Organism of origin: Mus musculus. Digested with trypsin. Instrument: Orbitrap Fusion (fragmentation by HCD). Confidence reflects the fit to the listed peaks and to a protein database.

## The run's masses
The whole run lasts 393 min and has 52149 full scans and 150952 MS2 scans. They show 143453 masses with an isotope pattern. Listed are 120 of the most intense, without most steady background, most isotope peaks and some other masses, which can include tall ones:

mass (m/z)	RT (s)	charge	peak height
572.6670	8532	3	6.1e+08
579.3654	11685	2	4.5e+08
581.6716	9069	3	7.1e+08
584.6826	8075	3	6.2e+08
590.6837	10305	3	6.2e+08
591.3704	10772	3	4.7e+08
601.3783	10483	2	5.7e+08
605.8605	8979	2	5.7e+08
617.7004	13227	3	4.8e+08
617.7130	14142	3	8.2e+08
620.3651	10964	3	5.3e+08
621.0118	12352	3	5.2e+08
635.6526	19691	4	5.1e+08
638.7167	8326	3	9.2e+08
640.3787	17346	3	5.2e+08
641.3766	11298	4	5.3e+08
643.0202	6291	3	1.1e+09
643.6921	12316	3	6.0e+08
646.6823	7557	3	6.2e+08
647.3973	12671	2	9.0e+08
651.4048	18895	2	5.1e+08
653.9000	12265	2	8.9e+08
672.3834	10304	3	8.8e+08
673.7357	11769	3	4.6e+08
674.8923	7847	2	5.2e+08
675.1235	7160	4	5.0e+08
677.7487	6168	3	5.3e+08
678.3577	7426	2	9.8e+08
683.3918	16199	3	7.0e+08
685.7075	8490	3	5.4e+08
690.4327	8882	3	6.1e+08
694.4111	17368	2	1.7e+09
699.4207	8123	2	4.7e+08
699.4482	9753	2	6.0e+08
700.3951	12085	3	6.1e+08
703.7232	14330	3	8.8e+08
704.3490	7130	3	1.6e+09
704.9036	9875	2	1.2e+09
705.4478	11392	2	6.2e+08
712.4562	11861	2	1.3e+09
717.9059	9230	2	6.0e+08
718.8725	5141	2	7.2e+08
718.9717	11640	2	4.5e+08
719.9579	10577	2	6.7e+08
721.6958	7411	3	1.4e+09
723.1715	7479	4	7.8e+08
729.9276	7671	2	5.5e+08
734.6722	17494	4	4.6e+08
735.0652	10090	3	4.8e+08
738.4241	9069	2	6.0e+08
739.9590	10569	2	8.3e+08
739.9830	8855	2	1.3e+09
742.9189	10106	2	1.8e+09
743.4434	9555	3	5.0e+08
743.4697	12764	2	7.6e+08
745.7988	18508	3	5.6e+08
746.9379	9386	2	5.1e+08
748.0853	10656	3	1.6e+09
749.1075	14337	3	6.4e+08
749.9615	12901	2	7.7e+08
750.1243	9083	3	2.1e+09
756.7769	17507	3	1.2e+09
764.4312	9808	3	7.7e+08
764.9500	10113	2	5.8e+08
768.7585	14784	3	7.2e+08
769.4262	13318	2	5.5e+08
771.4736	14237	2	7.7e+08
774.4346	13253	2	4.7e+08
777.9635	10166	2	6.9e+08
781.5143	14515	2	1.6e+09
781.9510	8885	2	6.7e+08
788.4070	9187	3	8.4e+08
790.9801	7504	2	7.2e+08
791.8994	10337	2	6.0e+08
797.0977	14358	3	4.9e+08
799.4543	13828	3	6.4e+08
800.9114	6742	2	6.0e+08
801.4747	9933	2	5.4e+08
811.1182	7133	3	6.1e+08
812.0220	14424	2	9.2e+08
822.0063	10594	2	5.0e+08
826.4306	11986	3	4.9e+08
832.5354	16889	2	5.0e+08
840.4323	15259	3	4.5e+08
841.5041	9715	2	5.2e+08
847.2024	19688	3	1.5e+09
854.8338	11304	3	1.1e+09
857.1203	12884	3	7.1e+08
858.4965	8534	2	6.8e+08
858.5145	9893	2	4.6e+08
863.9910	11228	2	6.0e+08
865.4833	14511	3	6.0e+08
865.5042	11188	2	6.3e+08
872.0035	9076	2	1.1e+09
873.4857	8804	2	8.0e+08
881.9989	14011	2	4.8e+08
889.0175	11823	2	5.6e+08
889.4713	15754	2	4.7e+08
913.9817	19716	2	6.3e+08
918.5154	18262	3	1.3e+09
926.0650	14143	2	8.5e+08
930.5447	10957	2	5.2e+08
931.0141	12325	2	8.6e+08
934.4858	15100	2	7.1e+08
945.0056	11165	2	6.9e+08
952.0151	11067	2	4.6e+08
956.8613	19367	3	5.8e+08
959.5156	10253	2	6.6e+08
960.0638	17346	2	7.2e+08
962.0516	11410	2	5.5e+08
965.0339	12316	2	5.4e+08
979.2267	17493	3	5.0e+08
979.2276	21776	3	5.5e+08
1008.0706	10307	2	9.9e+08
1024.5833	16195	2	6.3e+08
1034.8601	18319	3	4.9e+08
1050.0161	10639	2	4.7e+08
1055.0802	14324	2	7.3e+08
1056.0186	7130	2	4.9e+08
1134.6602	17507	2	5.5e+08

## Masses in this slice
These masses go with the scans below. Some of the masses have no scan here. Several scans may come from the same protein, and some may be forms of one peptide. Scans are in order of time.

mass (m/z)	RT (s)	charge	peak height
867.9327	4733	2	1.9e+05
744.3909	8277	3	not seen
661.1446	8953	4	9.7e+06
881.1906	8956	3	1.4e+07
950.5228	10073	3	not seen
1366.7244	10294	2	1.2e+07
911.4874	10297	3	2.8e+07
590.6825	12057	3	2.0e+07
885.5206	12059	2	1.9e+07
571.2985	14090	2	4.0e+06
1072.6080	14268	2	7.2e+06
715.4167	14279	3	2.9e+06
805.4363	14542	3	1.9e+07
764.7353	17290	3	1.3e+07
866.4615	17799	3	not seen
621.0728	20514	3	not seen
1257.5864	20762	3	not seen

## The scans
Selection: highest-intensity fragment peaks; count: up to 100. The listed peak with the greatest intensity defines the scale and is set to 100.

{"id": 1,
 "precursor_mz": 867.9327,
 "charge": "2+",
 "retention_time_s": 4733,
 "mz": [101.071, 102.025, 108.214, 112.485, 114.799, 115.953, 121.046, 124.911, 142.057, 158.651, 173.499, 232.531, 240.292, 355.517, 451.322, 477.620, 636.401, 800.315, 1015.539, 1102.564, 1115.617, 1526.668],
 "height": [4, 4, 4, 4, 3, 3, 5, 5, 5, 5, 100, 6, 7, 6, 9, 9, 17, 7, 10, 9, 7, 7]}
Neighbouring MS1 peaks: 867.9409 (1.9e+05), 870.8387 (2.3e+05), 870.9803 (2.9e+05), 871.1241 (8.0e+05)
Marked peaks: none made
Sequences that fit: not identified

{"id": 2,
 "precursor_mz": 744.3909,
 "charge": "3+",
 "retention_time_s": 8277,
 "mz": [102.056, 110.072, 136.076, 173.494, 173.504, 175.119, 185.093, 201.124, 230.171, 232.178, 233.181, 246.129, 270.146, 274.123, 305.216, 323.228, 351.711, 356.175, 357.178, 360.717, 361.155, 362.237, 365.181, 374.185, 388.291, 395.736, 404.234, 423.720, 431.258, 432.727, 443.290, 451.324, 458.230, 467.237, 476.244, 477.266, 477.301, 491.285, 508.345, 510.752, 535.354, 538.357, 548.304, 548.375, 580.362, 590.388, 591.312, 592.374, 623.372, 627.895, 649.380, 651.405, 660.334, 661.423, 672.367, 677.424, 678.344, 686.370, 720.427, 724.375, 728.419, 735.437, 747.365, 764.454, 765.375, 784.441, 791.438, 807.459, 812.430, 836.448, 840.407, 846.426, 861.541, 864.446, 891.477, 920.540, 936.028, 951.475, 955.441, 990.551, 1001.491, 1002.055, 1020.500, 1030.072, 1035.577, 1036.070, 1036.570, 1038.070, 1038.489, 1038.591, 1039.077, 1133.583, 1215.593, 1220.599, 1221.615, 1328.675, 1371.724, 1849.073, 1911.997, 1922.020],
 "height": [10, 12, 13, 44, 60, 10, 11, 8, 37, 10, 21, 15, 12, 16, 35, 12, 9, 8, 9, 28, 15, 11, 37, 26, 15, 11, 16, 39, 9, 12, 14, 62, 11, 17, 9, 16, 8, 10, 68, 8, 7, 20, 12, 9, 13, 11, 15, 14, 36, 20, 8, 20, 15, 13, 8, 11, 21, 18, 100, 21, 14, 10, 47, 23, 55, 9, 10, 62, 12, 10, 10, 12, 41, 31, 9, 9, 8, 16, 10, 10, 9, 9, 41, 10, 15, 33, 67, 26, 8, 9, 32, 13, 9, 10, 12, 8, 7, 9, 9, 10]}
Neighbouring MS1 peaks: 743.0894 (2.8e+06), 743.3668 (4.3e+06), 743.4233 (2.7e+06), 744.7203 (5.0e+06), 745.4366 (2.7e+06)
Marked peaks: 451.324 (y1+), 508.345 (y2+), 623.372 (y3+), 720.427 (y4+), 360.717 (y4++), 807.459 (y5+), 404.234 (y5++), 920.540 (y6+), 362.237 (b1+), 477.266 (b2+), 591.312 (b3+), 678.344 (b4+), 765.375 (b5+), 864.446 (b6+), 951.475 (b7+), 351.711 (y4-H2O++), 660.334 (b4-H2O+), 747.365 (b5-H2O+), 846.426 (b6-H2O+), 1020.500 (b8-H2O+), 1133.583 (b9-H2O+), 836.448 (a6+), 361.155 (SLC[Carbamidomethyl] internal), 305.216 (whole tag)
Sequences that fit: {"[TMTpro]-GDNSSVSSLC[Carbamidomethyl]ISPDGK[TMTpro]": 0.99}
Source protein: WD repeat-containing protein 43 (Wdr43, Q6ZQL4)

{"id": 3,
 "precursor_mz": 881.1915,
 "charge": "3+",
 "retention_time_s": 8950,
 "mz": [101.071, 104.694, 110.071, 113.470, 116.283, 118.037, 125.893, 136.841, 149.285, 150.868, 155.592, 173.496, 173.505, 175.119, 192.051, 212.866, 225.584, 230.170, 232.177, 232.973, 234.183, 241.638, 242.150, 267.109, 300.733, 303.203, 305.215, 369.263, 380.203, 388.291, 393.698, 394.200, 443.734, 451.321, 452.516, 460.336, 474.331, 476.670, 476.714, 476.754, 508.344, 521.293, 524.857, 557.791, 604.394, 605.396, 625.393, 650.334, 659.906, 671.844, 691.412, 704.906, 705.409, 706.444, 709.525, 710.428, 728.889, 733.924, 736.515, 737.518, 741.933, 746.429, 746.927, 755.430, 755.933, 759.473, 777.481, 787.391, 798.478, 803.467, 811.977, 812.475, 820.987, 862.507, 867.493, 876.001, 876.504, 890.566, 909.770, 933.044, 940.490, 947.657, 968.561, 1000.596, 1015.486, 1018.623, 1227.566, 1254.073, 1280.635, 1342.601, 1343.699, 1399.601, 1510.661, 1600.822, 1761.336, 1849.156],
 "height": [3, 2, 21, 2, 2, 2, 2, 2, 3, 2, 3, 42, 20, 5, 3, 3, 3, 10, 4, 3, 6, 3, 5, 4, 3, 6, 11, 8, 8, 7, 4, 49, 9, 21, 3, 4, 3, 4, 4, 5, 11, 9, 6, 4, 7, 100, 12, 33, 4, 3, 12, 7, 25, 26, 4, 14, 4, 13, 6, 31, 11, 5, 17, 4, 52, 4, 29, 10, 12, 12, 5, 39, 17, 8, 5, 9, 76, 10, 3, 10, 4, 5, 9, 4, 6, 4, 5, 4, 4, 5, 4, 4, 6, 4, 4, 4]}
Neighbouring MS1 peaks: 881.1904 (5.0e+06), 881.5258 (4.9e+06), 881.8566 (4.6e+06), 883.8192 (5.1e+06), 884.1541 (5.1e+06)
Marked peaks: 451.321 (y1+), 508.344 (y2+), 605.396 (y3+), 303.203 (y3++), 706.444 (y4+), 777.481 (y5+), 890.566 (y6+), 1018.623 (y7+), 737.518 (b1+), 369.263 (b1++), 947.657 (b3+), 474.331 (b3++), 524.857 (b4++), 625.393 (b6++), 705.409 (b7++), 755.933 (b8++), 812.475 (b9++), 876.504 (b10++), 933.044 (b11++), 968.561 (b12++), 759.473 (y5-H2O+), 746.927 (b8-H2O++), 803.467 (b9-H2O++), 867.493 (b10-H2O++), 709.525 (a1+), 242.150 (IQ internal), 101.071 (Imm-Q), 305.215 (whole tag)
Sequences that fit: {"[TMTpro]-K[TMTpro]PLTSNC[Carbamidomethyl]TIQIATPGK[TMTpro]": 0.99}
Source protein: WD repeat-containing protein 43 (Wdr43, Q6ZQL4)

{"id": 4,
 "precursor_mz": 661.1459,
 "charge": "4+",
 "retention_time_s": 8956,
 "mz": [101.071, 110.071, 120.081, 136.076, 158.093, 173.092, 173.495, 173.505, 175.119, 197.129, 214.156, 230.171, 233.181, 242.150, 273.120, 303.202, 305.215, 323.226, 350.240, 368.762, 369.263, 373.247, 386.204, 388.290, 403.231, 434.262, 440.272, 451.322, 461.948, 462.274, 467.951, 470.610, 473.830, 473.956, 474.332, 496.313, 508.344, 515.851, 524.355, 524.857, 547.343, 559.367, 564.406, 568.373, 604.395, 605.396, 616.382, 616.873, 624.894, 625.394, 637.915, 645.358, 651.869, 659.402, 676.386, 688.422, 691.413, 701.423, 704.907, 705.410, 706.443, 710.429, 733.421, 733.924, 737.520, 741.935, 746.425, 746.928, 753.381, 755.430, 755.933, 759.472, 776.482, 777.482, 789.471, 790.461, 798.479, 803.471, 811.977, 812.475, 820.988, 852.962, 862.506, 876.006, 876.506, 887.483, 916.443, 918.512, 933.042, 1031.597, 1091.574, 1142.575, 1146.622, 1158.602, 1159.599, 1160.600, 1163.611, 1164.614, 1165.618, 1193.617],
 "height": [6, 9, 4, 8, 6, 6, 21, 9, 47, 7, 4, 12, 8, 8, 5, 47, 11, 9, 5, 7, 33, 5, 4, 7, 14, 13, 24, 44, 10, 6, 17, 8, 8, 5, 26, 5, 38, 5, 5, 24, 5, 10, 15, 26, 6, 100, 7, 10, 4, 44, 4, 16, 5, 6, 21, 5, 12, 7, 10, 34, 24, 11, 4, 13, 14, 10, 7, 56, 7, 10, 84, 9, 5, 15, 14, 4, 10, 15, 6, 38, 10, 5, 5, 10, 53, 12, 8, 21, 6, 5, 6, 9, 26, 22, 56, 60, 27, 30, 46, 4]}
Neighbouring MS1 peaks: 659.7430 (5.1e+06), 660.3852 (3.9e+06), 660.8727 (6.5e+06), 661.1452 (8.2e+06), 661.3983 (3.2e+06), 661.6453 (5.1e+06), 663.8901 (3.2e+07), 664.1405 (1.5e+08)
The same neutral mass as scan 3, at another charge and at about the same time. Recurring here: scan 3's b10++, b11++, y1+, y2+, y3+, y3++, y4+ and y5+.
Marked peaks: 451.322 (y1+), 508.344 (y2+), 605.396 (y3+), 303.202 (y3++), 706.443 (y4+), 777.482 (y5+), 737.520 (b1+), 369.263 (b1++), 474.332 (b3++), 524.857 (b4++), 568.373 (b5++), 625.394 (b6++), 705.410 (b7++), 755.933 (b8++), 812.475 (b9++), 876.506 (b10++), 933.042 (b11++), 759.472 (y5-H2O+), 515.851 (b4-H2O++), 559.367 (b5-H2O++), 746.928 (b8-H2O++), 803.471 (b9-H2O++), 173.092 (AT internal), 214.156 (IQ-CO internal), 242.150 (IQ internal), 101.071 (Imm-Q), 305.215 (whole tag)
Sequences that fit: {"[TMTpro]-K[TMTpro]PLTSNC[Carbamidomethyl]TIQIATPGK[TMTpro]": 0.99}
Source protein: WD repeat-containing protein 43 (Wdr43, Q6ZQL4)
Likely also present: [TMTpro]-ELELELDR (2+, m/z 660.87): 175.119 (y1+), 403.231 (y3+), 547.343 (b2+), 645.358 (y5+), 676.386 (b3+), 789.471 (b4+), 887.483 (y7+), 918.512 (b5+), 1031.597 (b6+), 1146.622 (b7+)

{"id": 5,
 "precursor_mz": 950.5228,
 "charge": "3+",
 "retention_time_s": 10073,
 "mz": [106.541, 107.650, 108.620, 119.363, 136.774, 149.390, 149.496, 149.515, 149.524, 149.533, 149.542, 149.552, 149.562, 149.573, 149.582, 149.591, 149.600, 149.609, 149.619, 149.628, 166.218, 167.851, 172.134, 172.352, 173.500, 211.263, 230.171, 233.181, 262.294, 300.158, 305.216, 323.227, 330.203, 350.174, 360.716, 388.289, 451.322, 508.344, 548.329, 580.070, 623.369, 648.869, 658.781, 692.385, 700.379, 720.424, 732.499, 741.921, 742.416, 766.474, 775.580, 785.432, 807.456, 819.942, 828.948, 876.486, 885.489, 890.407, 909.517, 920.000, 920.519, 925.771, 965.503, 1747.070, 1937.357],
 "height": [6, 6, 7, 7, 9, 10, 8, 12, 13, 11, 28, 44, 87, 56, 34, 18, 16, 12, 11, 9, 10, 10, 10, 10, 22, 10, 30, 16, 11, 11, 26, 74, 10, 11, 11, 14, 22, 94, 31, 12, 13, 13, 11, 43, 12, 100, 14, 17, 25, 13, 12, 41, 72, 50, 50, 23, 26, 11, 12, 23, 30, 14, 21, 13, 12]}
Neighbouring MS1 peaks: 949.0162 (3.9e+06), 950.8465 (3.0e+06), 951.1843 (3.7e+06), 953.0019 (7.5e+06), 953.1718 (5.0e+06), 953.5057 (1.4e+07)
Compared with scan 2, the neutral mass is about 618.40 Da heavier. Shared peaks include scan 2's y1+, y2+, y3+, y4+, y4++ and y5+.
Marked peaks: 451.322 (y1+), 508.344 (y2+), 623.369 (y3+), 720.424 (y4+), 360.716 (y4++), 807.456 (y5+), 548.329 (b4++), 648.869 (b6++), 692.385 (b7++), 741.921 (b8++), 785.432 (b9++), 828.948 (b10++), 885.489 (b11++), 965.503 (b12++), 819.942 (b10-H2O++), 876.486 (b11-H2O++), 305.216 (whole tag), 742.416 (b8++ 13C)
Sequences that fit: {"[TMTpro]-WK[TMTpro]GDNSSVSSLC[Carbamidomethyl]ISPDGK[TMTpro]": 0.90}
Source protein: WD repeat-containing protein 43 (Wdr43, Q6ZQL4)

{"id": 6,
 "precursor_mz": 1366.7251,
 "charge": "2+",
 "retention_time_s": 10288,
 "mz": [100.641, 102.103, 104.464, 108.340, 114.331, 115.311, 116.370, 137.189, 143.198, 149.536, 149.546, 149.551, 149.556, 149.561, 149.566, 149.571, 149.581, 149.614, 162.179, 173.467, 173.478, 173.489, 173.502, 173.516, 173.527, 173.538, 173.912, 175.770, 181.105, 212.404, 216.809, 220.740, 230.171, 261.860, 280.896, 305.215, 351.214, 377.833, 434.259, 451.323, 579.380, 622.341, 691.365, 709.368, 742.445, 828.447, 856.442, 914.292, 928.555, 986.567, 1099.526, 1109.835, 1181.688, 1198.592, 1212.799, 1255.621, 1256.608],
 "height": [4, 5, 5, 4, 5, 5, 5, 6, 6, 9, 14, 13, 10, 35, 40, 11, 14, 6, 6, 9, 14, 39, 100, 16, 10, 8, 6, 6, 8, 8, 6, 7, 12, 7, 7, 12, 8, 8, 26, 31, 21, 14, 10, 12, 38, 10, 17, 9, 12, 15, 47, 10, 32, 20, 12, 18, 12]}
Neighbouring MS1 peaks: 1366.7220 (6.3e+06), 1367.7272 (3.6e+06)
Marked peaks: 451.323 (y1+), 579.380 (y2+), 742.445 (y3+), 928.555 (y5+), 1181.688 (y8+), 434.259 (b1+), 622.341 (b3+), 709.368 (b4+), 856.442 (b5+), 1099.526 (b7+), 1198.592 (b8+), 1255.621 (b9+), 691.365 (b4-H2O+), 828.447 (a5+), 305.215 (whole tag)
Sequences that fit: {"[TMTpro]-ESTSFQDVGPQAPVGSVYQK[TMTpro]": 0.99}
Source protein: Drebrin-like protein (Dbnl, Q62418)

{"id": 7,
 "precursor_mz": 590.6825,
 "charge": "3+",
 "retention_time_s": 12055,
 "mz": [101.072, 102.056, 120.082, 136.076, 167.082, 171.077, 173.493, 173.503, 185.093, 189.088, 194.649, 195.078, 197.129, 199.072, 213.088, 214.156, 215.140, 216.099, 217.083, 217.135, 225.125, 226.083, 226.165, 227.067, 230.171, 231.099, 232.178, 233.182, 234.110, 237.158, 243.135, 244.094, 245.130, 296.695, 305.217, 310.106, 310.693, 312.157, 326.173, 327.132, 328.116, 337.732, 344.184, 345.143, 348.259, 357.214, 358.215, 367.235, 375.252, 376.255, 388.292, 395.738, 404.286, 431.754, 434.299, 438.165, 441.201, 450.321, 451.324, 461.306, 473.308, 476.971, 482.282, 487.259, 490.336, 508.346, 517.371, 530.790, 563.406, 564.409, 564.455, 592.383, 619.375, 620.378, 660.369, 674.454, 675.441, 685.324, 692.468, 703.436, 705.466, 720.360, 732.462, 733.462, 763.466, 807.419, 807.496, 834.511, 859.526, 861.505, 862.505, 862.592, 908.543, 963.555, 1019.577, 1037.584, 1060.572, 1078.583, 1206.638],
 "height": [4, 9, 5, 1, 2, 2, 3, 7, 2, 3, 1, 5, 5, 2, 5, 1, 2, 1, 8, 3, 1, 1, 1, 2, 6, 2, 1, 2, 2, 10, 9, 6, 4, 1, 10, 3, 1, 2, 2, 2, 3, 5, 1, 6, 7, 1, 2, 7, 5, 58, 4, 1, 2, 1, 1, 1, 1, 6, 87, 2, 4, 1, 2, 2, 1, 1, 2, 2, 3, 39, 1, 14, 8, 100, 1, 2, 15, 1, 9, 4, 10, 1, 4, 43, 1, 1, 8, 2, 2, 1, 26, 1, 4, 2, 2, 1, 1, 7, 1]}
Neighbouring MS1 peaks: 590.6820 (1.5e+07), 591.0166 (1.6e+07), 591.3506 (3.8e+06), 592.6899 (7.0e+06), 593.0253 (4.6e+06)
Marked peaks: 451.324 (y1+), 226.165 (y1++), 564.409 (y2+), 692.468 (y3+), 807.496 (y4+), 908.543 (y5+), 1037.584 (y6+), 376.255 (b1+), 473.308 (b2+), 620.378 (b3+), 733.462 (b4+), 862.505 (b5+), 963.555 (b6+), 1078.583 (b7+), 1206.638 (b8+), 434.299 (y1-NH3+), 674.454 (y3-H2O+), 675.441 (y3-NH3+), 395.738 (y4-NH3++), 1019.577 (y6-H2O+), 1060.572 (b7-H2O+), 348.259 (a1+), 592.383 (a3+), 705.466 (a4+), 834.511 (a5+), 189.088 (TD-CO internal), 199.072 (TD-H2O internal), 213.088 (ET-H2O internal), 215.140 (LE-CO internal), 216.099 (DQ-CO internal), 217.083 (TD internal), 217.135 (PF-CO internal), 225.125 (LE-H2O internal), 231.099 (ET internal), 243.135 (LE internal), 244.094 (DQ internal), 245.130 (PF internal), 326.173 (LET-H2O internal), 327.132 (TDQ-H2O internal), 344.184 (LET internal), 345.143 (TDQ internal), 358.215 (PFL internal), 487.259 (PFLE internal), 101.072 (Imm-Q), 102.056 (Imm-E), 120.082 (Imm-F), 305.217 (whole tag)
Sequences that fit: {"[TMTpro]-APFLETDQLK[TMTpro]": 0.99}
Source protein: CD166 antigen (Alcam, Q61490)

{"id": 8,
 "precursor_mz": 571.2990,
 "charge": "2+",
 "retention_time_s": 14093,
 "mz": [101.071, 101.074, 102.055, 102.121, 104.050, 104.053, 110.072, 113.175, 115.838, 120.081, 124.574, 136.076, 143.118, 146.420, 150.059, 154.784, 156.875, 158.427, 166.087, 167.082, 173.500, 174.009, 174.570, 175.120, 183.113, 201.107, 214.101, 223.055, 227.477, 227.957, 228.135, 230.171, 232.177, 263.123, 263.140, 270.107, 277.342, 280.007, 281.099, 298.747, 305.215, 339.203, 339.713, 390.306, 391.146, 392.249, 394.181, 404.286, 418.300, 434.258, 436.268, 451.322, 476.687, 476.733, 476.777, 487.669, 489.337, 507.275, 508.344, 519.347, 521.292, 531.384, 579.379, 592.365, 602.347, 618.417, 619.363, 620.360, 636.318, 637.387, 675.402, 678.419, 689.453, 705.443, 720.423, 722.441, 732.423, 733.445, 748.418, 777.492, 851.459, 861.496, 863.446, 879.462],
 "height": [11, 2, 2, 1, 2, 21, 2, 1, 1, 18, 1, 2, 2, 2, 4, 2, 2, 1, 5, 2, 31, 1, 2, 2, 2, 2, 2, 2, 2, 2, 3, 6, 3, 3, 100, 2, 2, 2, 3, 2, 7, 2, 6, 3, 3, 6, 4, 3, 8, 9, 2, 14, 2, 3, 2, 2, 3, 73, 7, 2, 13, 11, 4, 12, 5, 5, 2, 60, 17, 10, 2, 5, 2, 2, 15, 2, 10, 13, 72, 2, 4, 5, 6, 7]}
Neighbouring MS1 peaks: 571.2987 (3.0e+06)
Marked peaks: 166.087 (y1+), 263.140 (y2+), 394.181 (y3+), 392.249 (b1+), 507.275 (b2+), 620.360 (b3+), 748.418 (b4+), 879.462 (b5+), 602.347 (b3-H2O+), 592.365 (a3+), 720.423 (a4+), 851.459 (a5+), 101.071 (Imm-Q), 104.053 (Imm-M), 120.081 (Imm-F), 305.215 (whole tag)
Sequences that fit: {"[TMTpro]-SDIQMPF": 0.95}
Source protein: CD166 antigen (Alcam, Q61490)

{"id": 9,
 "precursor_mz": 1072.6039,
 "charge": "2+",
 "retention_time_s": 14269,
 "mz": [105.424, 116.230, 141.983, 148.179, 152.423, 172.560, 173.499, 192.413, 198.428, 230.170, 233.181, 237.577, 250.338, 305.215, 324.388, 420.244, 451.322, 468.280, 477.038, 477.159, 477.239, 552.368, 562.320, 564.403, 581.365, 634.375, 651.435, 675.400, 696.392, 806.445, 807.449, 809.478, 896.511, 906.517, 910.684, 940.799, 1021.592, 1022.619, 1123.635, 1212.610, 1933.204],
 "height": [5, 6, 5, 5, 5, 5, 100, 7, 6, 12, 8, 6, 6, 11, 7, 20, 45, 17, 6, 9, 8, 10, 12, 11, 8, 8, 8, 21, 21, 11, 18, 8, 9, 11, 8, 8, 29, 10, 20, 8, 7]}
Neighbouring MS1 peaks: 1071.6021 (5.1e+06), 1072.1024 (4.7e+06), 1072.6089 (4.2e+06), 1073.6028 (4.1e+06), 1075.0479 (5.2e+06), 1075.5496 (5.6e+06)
Marked peaks: 451.322 (y1+), 552.368 (y2+), 651.435 (y3+), 1021.592 (y7+), 468.280 (b1+), 581.365 (b2+), 696.392 (b3+), 809.478 (b4+), 896.511 (b5+), 1123.635 (b7+), 906.517 (y6-H2O+), 305.215 (whole tag)
Sequences that fit: {"[TMTpro]-YLDLSLNPSGEVTK[TMTpro]": 0.99}
Source protein: CD166 antigen (Alcam, Q61490)

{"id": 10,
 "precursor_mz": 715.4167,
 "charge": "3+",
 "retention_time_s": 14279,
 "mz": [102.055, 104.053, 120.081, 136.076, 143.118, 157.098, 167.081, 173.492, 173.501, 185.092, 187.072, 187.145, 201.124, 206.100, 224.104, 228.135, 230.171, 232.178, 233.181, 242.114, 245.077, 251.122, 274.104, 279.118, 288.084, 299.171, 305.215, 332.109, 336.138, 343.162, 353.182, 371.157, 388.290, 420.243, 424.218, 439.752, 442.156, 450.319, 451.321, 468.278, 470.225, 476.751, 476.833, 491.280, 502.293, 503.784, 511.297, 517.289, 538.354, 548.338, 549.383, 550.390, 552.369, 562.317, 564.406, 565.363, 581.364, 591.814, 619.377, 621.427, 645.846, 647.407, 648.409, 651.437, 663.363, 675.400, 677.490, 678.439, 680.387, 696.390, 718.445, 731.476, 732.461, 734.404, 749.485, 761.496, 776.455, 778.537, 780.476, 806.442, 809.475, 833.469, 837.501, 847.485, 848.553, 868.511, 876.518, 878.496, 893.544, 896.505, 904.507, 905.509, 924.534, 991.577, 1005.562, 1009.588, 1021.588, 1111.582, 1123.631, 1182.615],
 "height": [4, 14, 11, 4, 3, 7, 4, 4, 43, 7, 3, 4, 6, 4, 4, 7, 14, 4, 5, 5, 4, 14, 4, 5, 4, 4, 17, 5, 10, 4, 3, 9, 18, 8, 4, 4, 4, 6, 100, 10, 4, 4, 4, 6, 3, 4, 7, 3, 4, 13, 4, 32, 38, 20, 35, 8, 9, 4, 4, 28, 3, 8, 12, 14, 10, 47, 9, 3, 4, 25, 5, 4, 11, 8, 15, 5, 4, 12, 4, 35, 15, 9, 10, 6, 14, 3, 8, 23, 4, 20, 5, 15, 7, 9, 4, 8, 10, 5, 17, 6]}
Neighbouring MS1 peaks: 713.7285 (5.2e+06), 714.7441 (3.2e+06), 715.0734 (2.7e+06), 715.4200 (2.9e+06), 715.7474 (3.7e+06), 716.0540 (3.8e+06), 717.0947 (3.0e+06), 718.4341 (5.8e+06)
Same neutral mass as scan 9, in a different charge state and at about the same time. Recurring here: that scan's b3+, b4+, b5+, b7+, y1+, y2+, y3+ and y7+.
Marked peaks: 451.321 (y1+), 552.369 (y2+), 651.437 (y3+), 780.476 (y4+), 837.501 (y5+), 924.534 (y6+), 1021.588 (y7+), 511.297 (y7++), 468.278 (b1+), 581.364 (b2+), 696.390 (b3+), 809.475 (b4+), 896.505 (b5+), 1009.588 (b6+), 1123.631 (b7+), 502.293 (y7-H2O++), 878.496 (b5-H2O+), 991.577 (b6-H2O+), 868.511 (a5+), 224.104 (PSG-H2O internal), 242.114 (PSG internal), 274.104 (SGE internal), 371.157 (PSGE internal), 470.225 (PSGEV internal), 102.055 (Imm-E), 136.076 (Imm-Y), 305.215 (whole tag)
Sequences that fit: {"[TMTpro]-YLDLSLNPSGEVTK[TMTpro]": 0.90}
Source protein: CD166 antigen (Alcam, Q61490)

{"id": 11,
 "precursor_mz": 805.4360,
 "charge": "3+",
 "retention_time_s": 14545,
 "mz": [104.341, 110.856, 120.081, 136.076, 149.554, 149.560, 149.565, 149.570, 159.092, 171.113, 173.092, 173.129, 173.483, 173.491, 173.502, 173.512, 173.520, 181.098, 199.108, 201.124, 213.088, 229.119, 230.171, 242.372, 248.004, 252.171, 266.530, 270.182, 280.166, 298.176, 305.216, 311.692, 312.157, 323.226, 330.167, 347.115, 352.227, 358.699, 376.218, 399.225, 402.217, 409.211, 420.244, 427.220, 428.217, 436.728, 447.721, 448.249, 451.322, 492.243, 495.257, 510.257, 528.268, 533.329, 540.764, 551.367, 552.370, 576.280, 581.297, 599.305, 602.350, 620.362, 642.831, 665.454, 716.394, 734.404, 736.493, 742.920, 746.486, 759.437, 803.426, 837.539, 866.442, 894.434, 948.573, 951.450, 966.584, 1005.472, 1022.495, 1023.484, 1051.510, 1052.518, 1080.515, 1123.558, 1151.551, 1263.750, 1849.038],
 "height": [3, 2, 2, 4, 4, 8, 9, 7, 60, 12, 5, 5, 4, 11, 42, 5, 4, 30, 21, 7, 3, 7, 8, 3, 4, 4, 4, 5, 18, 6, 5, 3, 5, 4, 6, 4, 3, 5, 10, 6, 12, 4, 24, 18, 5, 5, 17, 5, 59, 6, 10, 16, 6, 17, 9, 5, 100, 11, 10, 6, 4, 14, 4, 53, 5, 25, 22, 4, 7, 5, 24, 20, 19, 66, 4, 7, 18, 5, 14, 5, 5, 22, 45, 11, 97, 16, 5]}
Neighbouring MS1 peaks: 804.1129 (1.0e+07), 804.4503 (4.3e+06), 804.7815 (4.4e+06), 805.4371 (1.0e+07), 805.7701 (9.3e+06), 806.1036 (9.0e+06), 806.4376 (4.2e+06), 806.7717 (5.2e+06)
Marked peaks: 451.322 (y1+), 552.370 (y2+), 665.454 (y3+), 736.493 (y4+), 837.539 (y5+), 966.584 (y6+), 1263.750 (y9+), 420.244 (b1+), 533.329 (b2+), 620.362 (b3+), 734.404 (b4+), 894.434 (b5+), 1080.515 (b6+), 1151.551 (b7+), 948.573 (y6-H2O+), 602.350 (b3-H2O+), 716.394 (b4-H2O+), 866.442 (a5+), 1052.518 (a6+), 1123.558 (a7+), 171.113 (PT-CO internal), 173.092 (TA internal), 173.129 (IS-CO internal), 181.098 (PT-H2O internal), 199.108 (PT internal), 201.124 (IS internal), 229.119 (VE internal), 280.166 (PTV-H2O internal), 298.176 (PTV internal), 312.157 (TVE-H2O internal), 330.167 (TVE internal), 427.220 (PTVE internal), 528.268 (PTVET internal), 599.305 (PTVETA internal), 159.092 (Imm-W), 305.216 (whole tag)
Sequences that fit: {"[TMTpro]-DISNC[Carbamidomethyl]WAPTVETAITK[TMTpro]": 0.99}
Source protein: WD repeat-containing protein 43 (Wdr43, Q6ZQL4)

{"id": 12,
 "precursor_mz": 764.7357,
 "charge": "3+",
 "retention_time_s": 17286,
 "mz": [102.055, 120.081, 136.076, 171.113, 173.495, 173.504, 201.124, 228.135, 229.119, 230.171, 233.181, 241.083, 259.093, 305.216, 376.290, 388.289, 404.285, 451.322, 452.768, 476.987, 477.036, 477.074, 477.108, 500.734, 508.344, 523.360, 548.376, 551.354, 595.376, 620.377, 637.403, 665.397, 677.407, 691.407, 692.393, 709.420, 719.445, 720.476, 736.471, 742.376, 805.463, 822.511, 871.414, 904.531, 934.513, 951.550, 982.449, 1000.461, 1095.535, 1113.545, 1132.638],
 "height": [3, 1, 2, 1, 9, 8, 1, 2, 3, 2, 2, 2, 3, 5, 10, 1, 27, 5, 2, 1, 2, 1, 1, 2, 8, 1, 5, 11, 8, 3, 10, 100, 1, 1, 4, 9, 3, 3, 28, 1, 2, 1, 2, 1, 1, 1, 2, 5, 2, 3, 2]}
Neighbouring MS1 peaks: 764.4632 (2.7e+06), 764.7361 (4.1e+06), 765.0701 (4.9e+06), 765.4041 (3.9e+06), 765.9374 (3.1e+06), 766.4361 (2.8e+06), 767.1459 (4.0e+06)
Marked peaks: 451.322 (y1+), 508.344 (y2+), 595.376 (y3+), 709.420 (y4+), 822.511 (y5+), 951.550 (y6+), 171.113 (b2+), 228.135 (b3+), 742.376 (b9+), 871.414 (b10+), 1000.461 (b11+), 1113.545 (b12+), 691.407 (y4-H2O+), 692.393 (y4-NH3+), 934.513 (y6-NH3+), 982.449 (b11-H2O+), 1095.535 (b12-H2O+), 102.055 (Imm-E), 305.216 (whole tag)
Sequences that fit: {"VAGTGEGGLEELVEELNSGK[TMTpro]": 0.99}
Source protein: Drebrin-like protein (Dbnl, Q62418)

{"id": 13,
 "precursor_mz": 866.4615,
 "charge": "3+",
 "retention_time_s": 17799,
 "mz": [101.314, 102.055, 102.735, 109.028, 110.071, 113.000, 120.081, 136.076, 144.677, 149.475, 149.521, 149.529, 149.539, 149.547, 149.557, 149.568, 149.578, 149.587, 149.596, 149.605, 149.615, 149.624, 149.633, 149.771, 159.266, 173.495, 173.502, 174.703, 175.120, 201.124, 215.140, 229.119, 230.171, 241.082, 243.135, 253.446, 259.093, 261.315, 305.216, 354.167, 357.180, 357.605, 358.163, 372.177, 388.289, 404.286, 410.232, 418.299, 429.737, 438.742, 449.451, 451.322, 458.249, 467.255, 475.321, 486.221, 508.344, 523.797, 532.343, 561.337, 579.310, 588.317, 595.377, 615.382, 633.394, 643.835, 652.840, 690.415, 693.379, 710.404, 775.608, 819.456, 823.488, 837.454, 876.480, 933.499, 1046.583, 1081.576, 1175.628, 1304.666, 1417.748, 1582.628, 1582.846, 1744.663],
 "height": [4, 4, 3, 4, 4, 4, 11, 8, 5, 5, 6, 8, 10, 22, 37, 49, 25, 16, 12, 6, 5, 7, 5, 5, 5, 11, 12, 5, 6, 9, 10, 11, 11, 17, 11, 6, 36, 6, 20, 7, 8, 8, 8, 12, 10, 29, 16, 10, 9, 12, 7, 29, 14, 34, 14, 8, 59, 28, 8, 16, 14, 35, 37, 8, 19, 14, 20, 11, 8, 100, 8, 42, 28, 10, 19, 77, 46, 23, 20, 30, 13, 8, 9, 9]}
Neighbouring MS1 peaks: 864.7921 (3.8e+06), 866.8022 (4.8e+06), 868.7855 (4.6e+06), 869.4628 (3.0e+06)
Relative to scan 12, this peptide measures about 305.18 Da heavier. Recurring here: scan 12's y1+, y2+ and y3+.
Marked peaks: 451.322 (y1+), 508.344 (y2+), 595.377 (y3+), 710.404 (y4+), 823.488 (y5+), 1081.576 (y7+), 404.286 (b1+), 475.321 (b2+), 532.343 (b3+), 633.394 (b4+), 690.415 (b5+), 819.456 (b6+), 876.480 (b7+), 933.499 (b8+), 1046.583 (b9+), 1175.628 (b10+), 1304.666 (b11+), 1417.748 (b12+), 693.379 (y4-NH3+), 615.382 (b4-H2O+), 201.124 (VE-CO internal), 215.140 (LE-CO internal), 229.119 (VE internal), 241.082 (EE-H2O internal), 243.135 (LE internal), 259.093 (EE internal), 354.167 (LEE-H2O internal), 357.180 (EGGL internal), 358.163 (VEE internal), 372.177 (LEE internal), 102.055 (Imm-E), 305.216 (whole tag)
Sequences that fit: {"[TMTpro]-VAGTGEGGLEELVEELN[Deamidated]SGK[TMTpro]": 0.99}
Source protein: Drebrin-like protein (Dbnl, Q62418)

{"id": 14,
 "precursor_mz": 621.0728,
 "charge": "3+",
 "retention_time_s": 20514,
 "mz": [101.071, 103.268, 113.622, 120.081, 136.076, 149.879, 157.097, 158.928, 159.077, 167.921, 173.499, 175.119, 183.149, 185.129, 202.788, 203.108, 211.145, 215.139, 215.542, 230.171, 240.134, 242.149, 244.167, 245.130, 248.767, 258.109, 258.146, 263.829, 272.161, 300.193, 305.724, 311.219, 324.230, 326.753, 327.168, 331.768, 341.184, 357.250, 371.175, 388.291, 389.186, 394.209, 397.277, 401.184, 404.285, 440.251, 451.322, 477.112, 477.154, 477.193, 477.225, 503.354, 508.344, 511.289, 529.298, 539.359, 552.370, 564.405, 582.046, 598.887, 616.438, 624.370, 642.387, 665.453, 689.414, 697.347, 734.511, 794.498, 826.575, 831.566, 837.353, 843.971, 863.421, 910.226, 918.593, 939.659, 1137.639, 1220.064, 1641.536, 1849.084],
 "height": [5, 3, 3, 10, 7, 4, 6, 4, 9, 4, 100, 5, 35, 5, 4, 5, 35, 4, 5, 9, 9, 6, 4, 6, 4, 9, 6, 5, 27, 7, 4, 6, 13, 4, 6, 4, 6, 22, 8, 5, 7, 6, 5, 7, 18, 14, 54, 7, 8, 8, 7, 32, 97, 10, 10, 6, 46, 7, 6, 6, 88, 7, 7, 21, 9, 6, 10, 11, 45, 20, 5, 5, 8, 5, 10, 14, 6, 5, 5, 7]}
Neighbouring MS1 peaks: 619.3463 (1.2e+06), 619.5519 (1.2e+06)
Marked peaks: 451.322 (y1+), 552.370 (y2+), 665.453 (y3+), 794.498 (y4+), 404.285 (b1+), 503.354 (b2+), 616.438 (b3+), 826.575 (b5+), 939.659 (b6+), 324.230 (IPL internal), 101.071 (Imm-Q)
Sequences that fit: {"[TMTpro]-VVIPLLQELTK[TMTpro]": 0.99}
Source protein: WD repeat-containing protein 43 (Wdr43, Q6ZQL4)

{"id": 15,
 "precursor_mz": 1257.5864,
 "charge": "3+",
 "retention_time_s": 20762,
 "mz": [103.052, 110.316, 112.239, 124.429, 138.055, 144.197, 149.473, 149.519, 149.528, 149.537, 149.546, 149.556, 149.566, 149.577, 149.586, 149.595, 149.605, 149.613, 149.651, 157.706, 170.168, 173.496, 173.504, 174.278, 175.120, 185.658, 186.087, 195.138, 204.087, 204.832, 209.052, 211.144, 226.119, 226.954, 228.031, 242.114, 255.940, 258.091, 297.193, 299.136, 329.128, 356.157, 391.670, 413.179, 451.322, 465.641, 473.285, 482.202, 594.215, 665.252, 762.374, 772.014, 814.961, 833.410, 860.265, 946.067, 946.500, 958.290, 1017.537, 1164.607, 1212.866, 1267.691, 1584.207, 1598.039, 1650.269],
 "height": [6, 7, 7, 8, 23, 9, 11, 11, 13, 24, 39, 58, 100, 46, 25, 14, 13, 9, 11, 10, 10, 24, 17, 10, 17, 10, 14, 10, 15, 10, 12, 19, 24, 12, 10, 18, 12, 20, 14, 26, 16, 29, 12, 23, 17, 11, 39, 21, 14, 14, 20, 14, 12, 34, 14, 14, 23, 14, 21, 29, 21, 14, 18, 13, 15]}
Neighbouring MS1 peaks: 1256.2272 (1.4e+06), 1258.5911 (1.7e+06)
Marked peaks: 175.120 (y1+), 473.285 (y4+), 762.374 (y7+), 833.410 (y8+), 946.500 (y9+), 1017.537 (y10+), 1164.607 (y11+), 242.114 (b3+), 299.136 (b4+), 356.157 (b5+), 413.179 (b6+), 482.202 (b7-H2O+), 186.087 (AGG internal), 226.119 (PAG internal), 329.128 (PC[Carbamidomethyl]A internal)
Sequences that fit: {"[Acetyl]-AAGGGGSYDPLAPAGVPC[Carbamidomethyl]AFSPDSQAYFALASSDGQLR": 0.90}
Source protein: WD repeat-containing protein 43 (Wdr43, Q6ZQL4)

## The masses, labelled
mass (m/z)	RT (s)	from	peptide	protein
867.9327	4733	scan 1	unknown	-
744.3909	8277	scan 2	[TMTpro]-GDNSSVSSLC[Carbamidomethyl]ISPDGK[TMTpro]	Wdr43
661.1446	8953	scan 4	[TMTpro]-K[TMTpro]PLTSNC[Carbamidomethyl]TIQIATPGK[TMTpro]	Wdr43
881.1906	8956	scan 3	[TMTpro]-K[TMTpro]PLTSNC[Carbamidomethyl]TIQIATPGK[TMTpro]	Wdr43
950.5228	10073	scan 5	[TMTpro]-WK[TMTpro]GDNSSVSSLC[Carbamidomethyl]ISPDGK[TMTpro]	Wdr43
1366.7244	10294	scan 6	[TMTpro]-ESTSFQDVGPQAPVGSVYQK[TMTpro]	Dbnl
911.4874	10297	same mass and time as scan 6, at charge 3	[TMTpro]-ESTSFQDVGPQAPVGSVYQK[TMTpro]	Dbnl
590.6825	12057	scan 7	[TMTpro]-APFLETDQLK[TMTpro]	Alcam
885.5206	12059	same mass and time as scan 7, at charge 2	[TMTpro]-APFLETDQLK[TMTpro]	Alcam
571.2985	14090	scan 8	[TMTpro]-SDIQMPF	Alcam
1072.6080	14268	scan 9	[TMTpro]-YLDLSLNPSGEVTK[TMTpro]	Alcam
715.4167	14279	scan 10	[TMTpro]-YLDLSLNPSGEVTK[TMTpro]	Alcam
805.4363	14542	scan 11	[TMTpro]-DISNC[Carbamidomethyl]WAPTVETAITK[TMTpro]	Wdr43
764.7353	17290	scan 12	VAGTGEGGLEELVEELNSGK[TMTpro]	Dbnl
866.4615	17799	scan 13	[TMTpro]-VAGTGEGGLEELVEELN[Deamidated]SGK[TMTpro]	Dbnl
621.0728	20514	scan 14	[TMTpro]-VVIPLLQELTK[TMTpro]	Wdr43
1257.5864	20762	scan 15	[Acetyl]-AAGGGGSYDPLAPAGVPC[Carbamidomethyl]AFSPDSQAYFALASSDGQLR	Wdr43

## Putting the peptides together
- Scans 2, 3, 4, 5, 11, 14 and 15: 6 peptides of WD repeat-containing protein 43 (Wdr43, Q6ZQL4). These scans cover residues 2-39, 164-181, 308-323, 375-390 and 499-509 of its 677 residues.
- Scans 6, 12 and 13: 2 peptides of Drebrin-like protein (Dbnl, Q62418). These scans cover residues 42-61 and 145-164 of its 436 residues.
- Scans 7, 8, 9 and 10: 3 peptides of CD166 antigen (Alcam, Q61490). These scans cover residues 143-152, 212-218 and 331-344 of its 583 residues.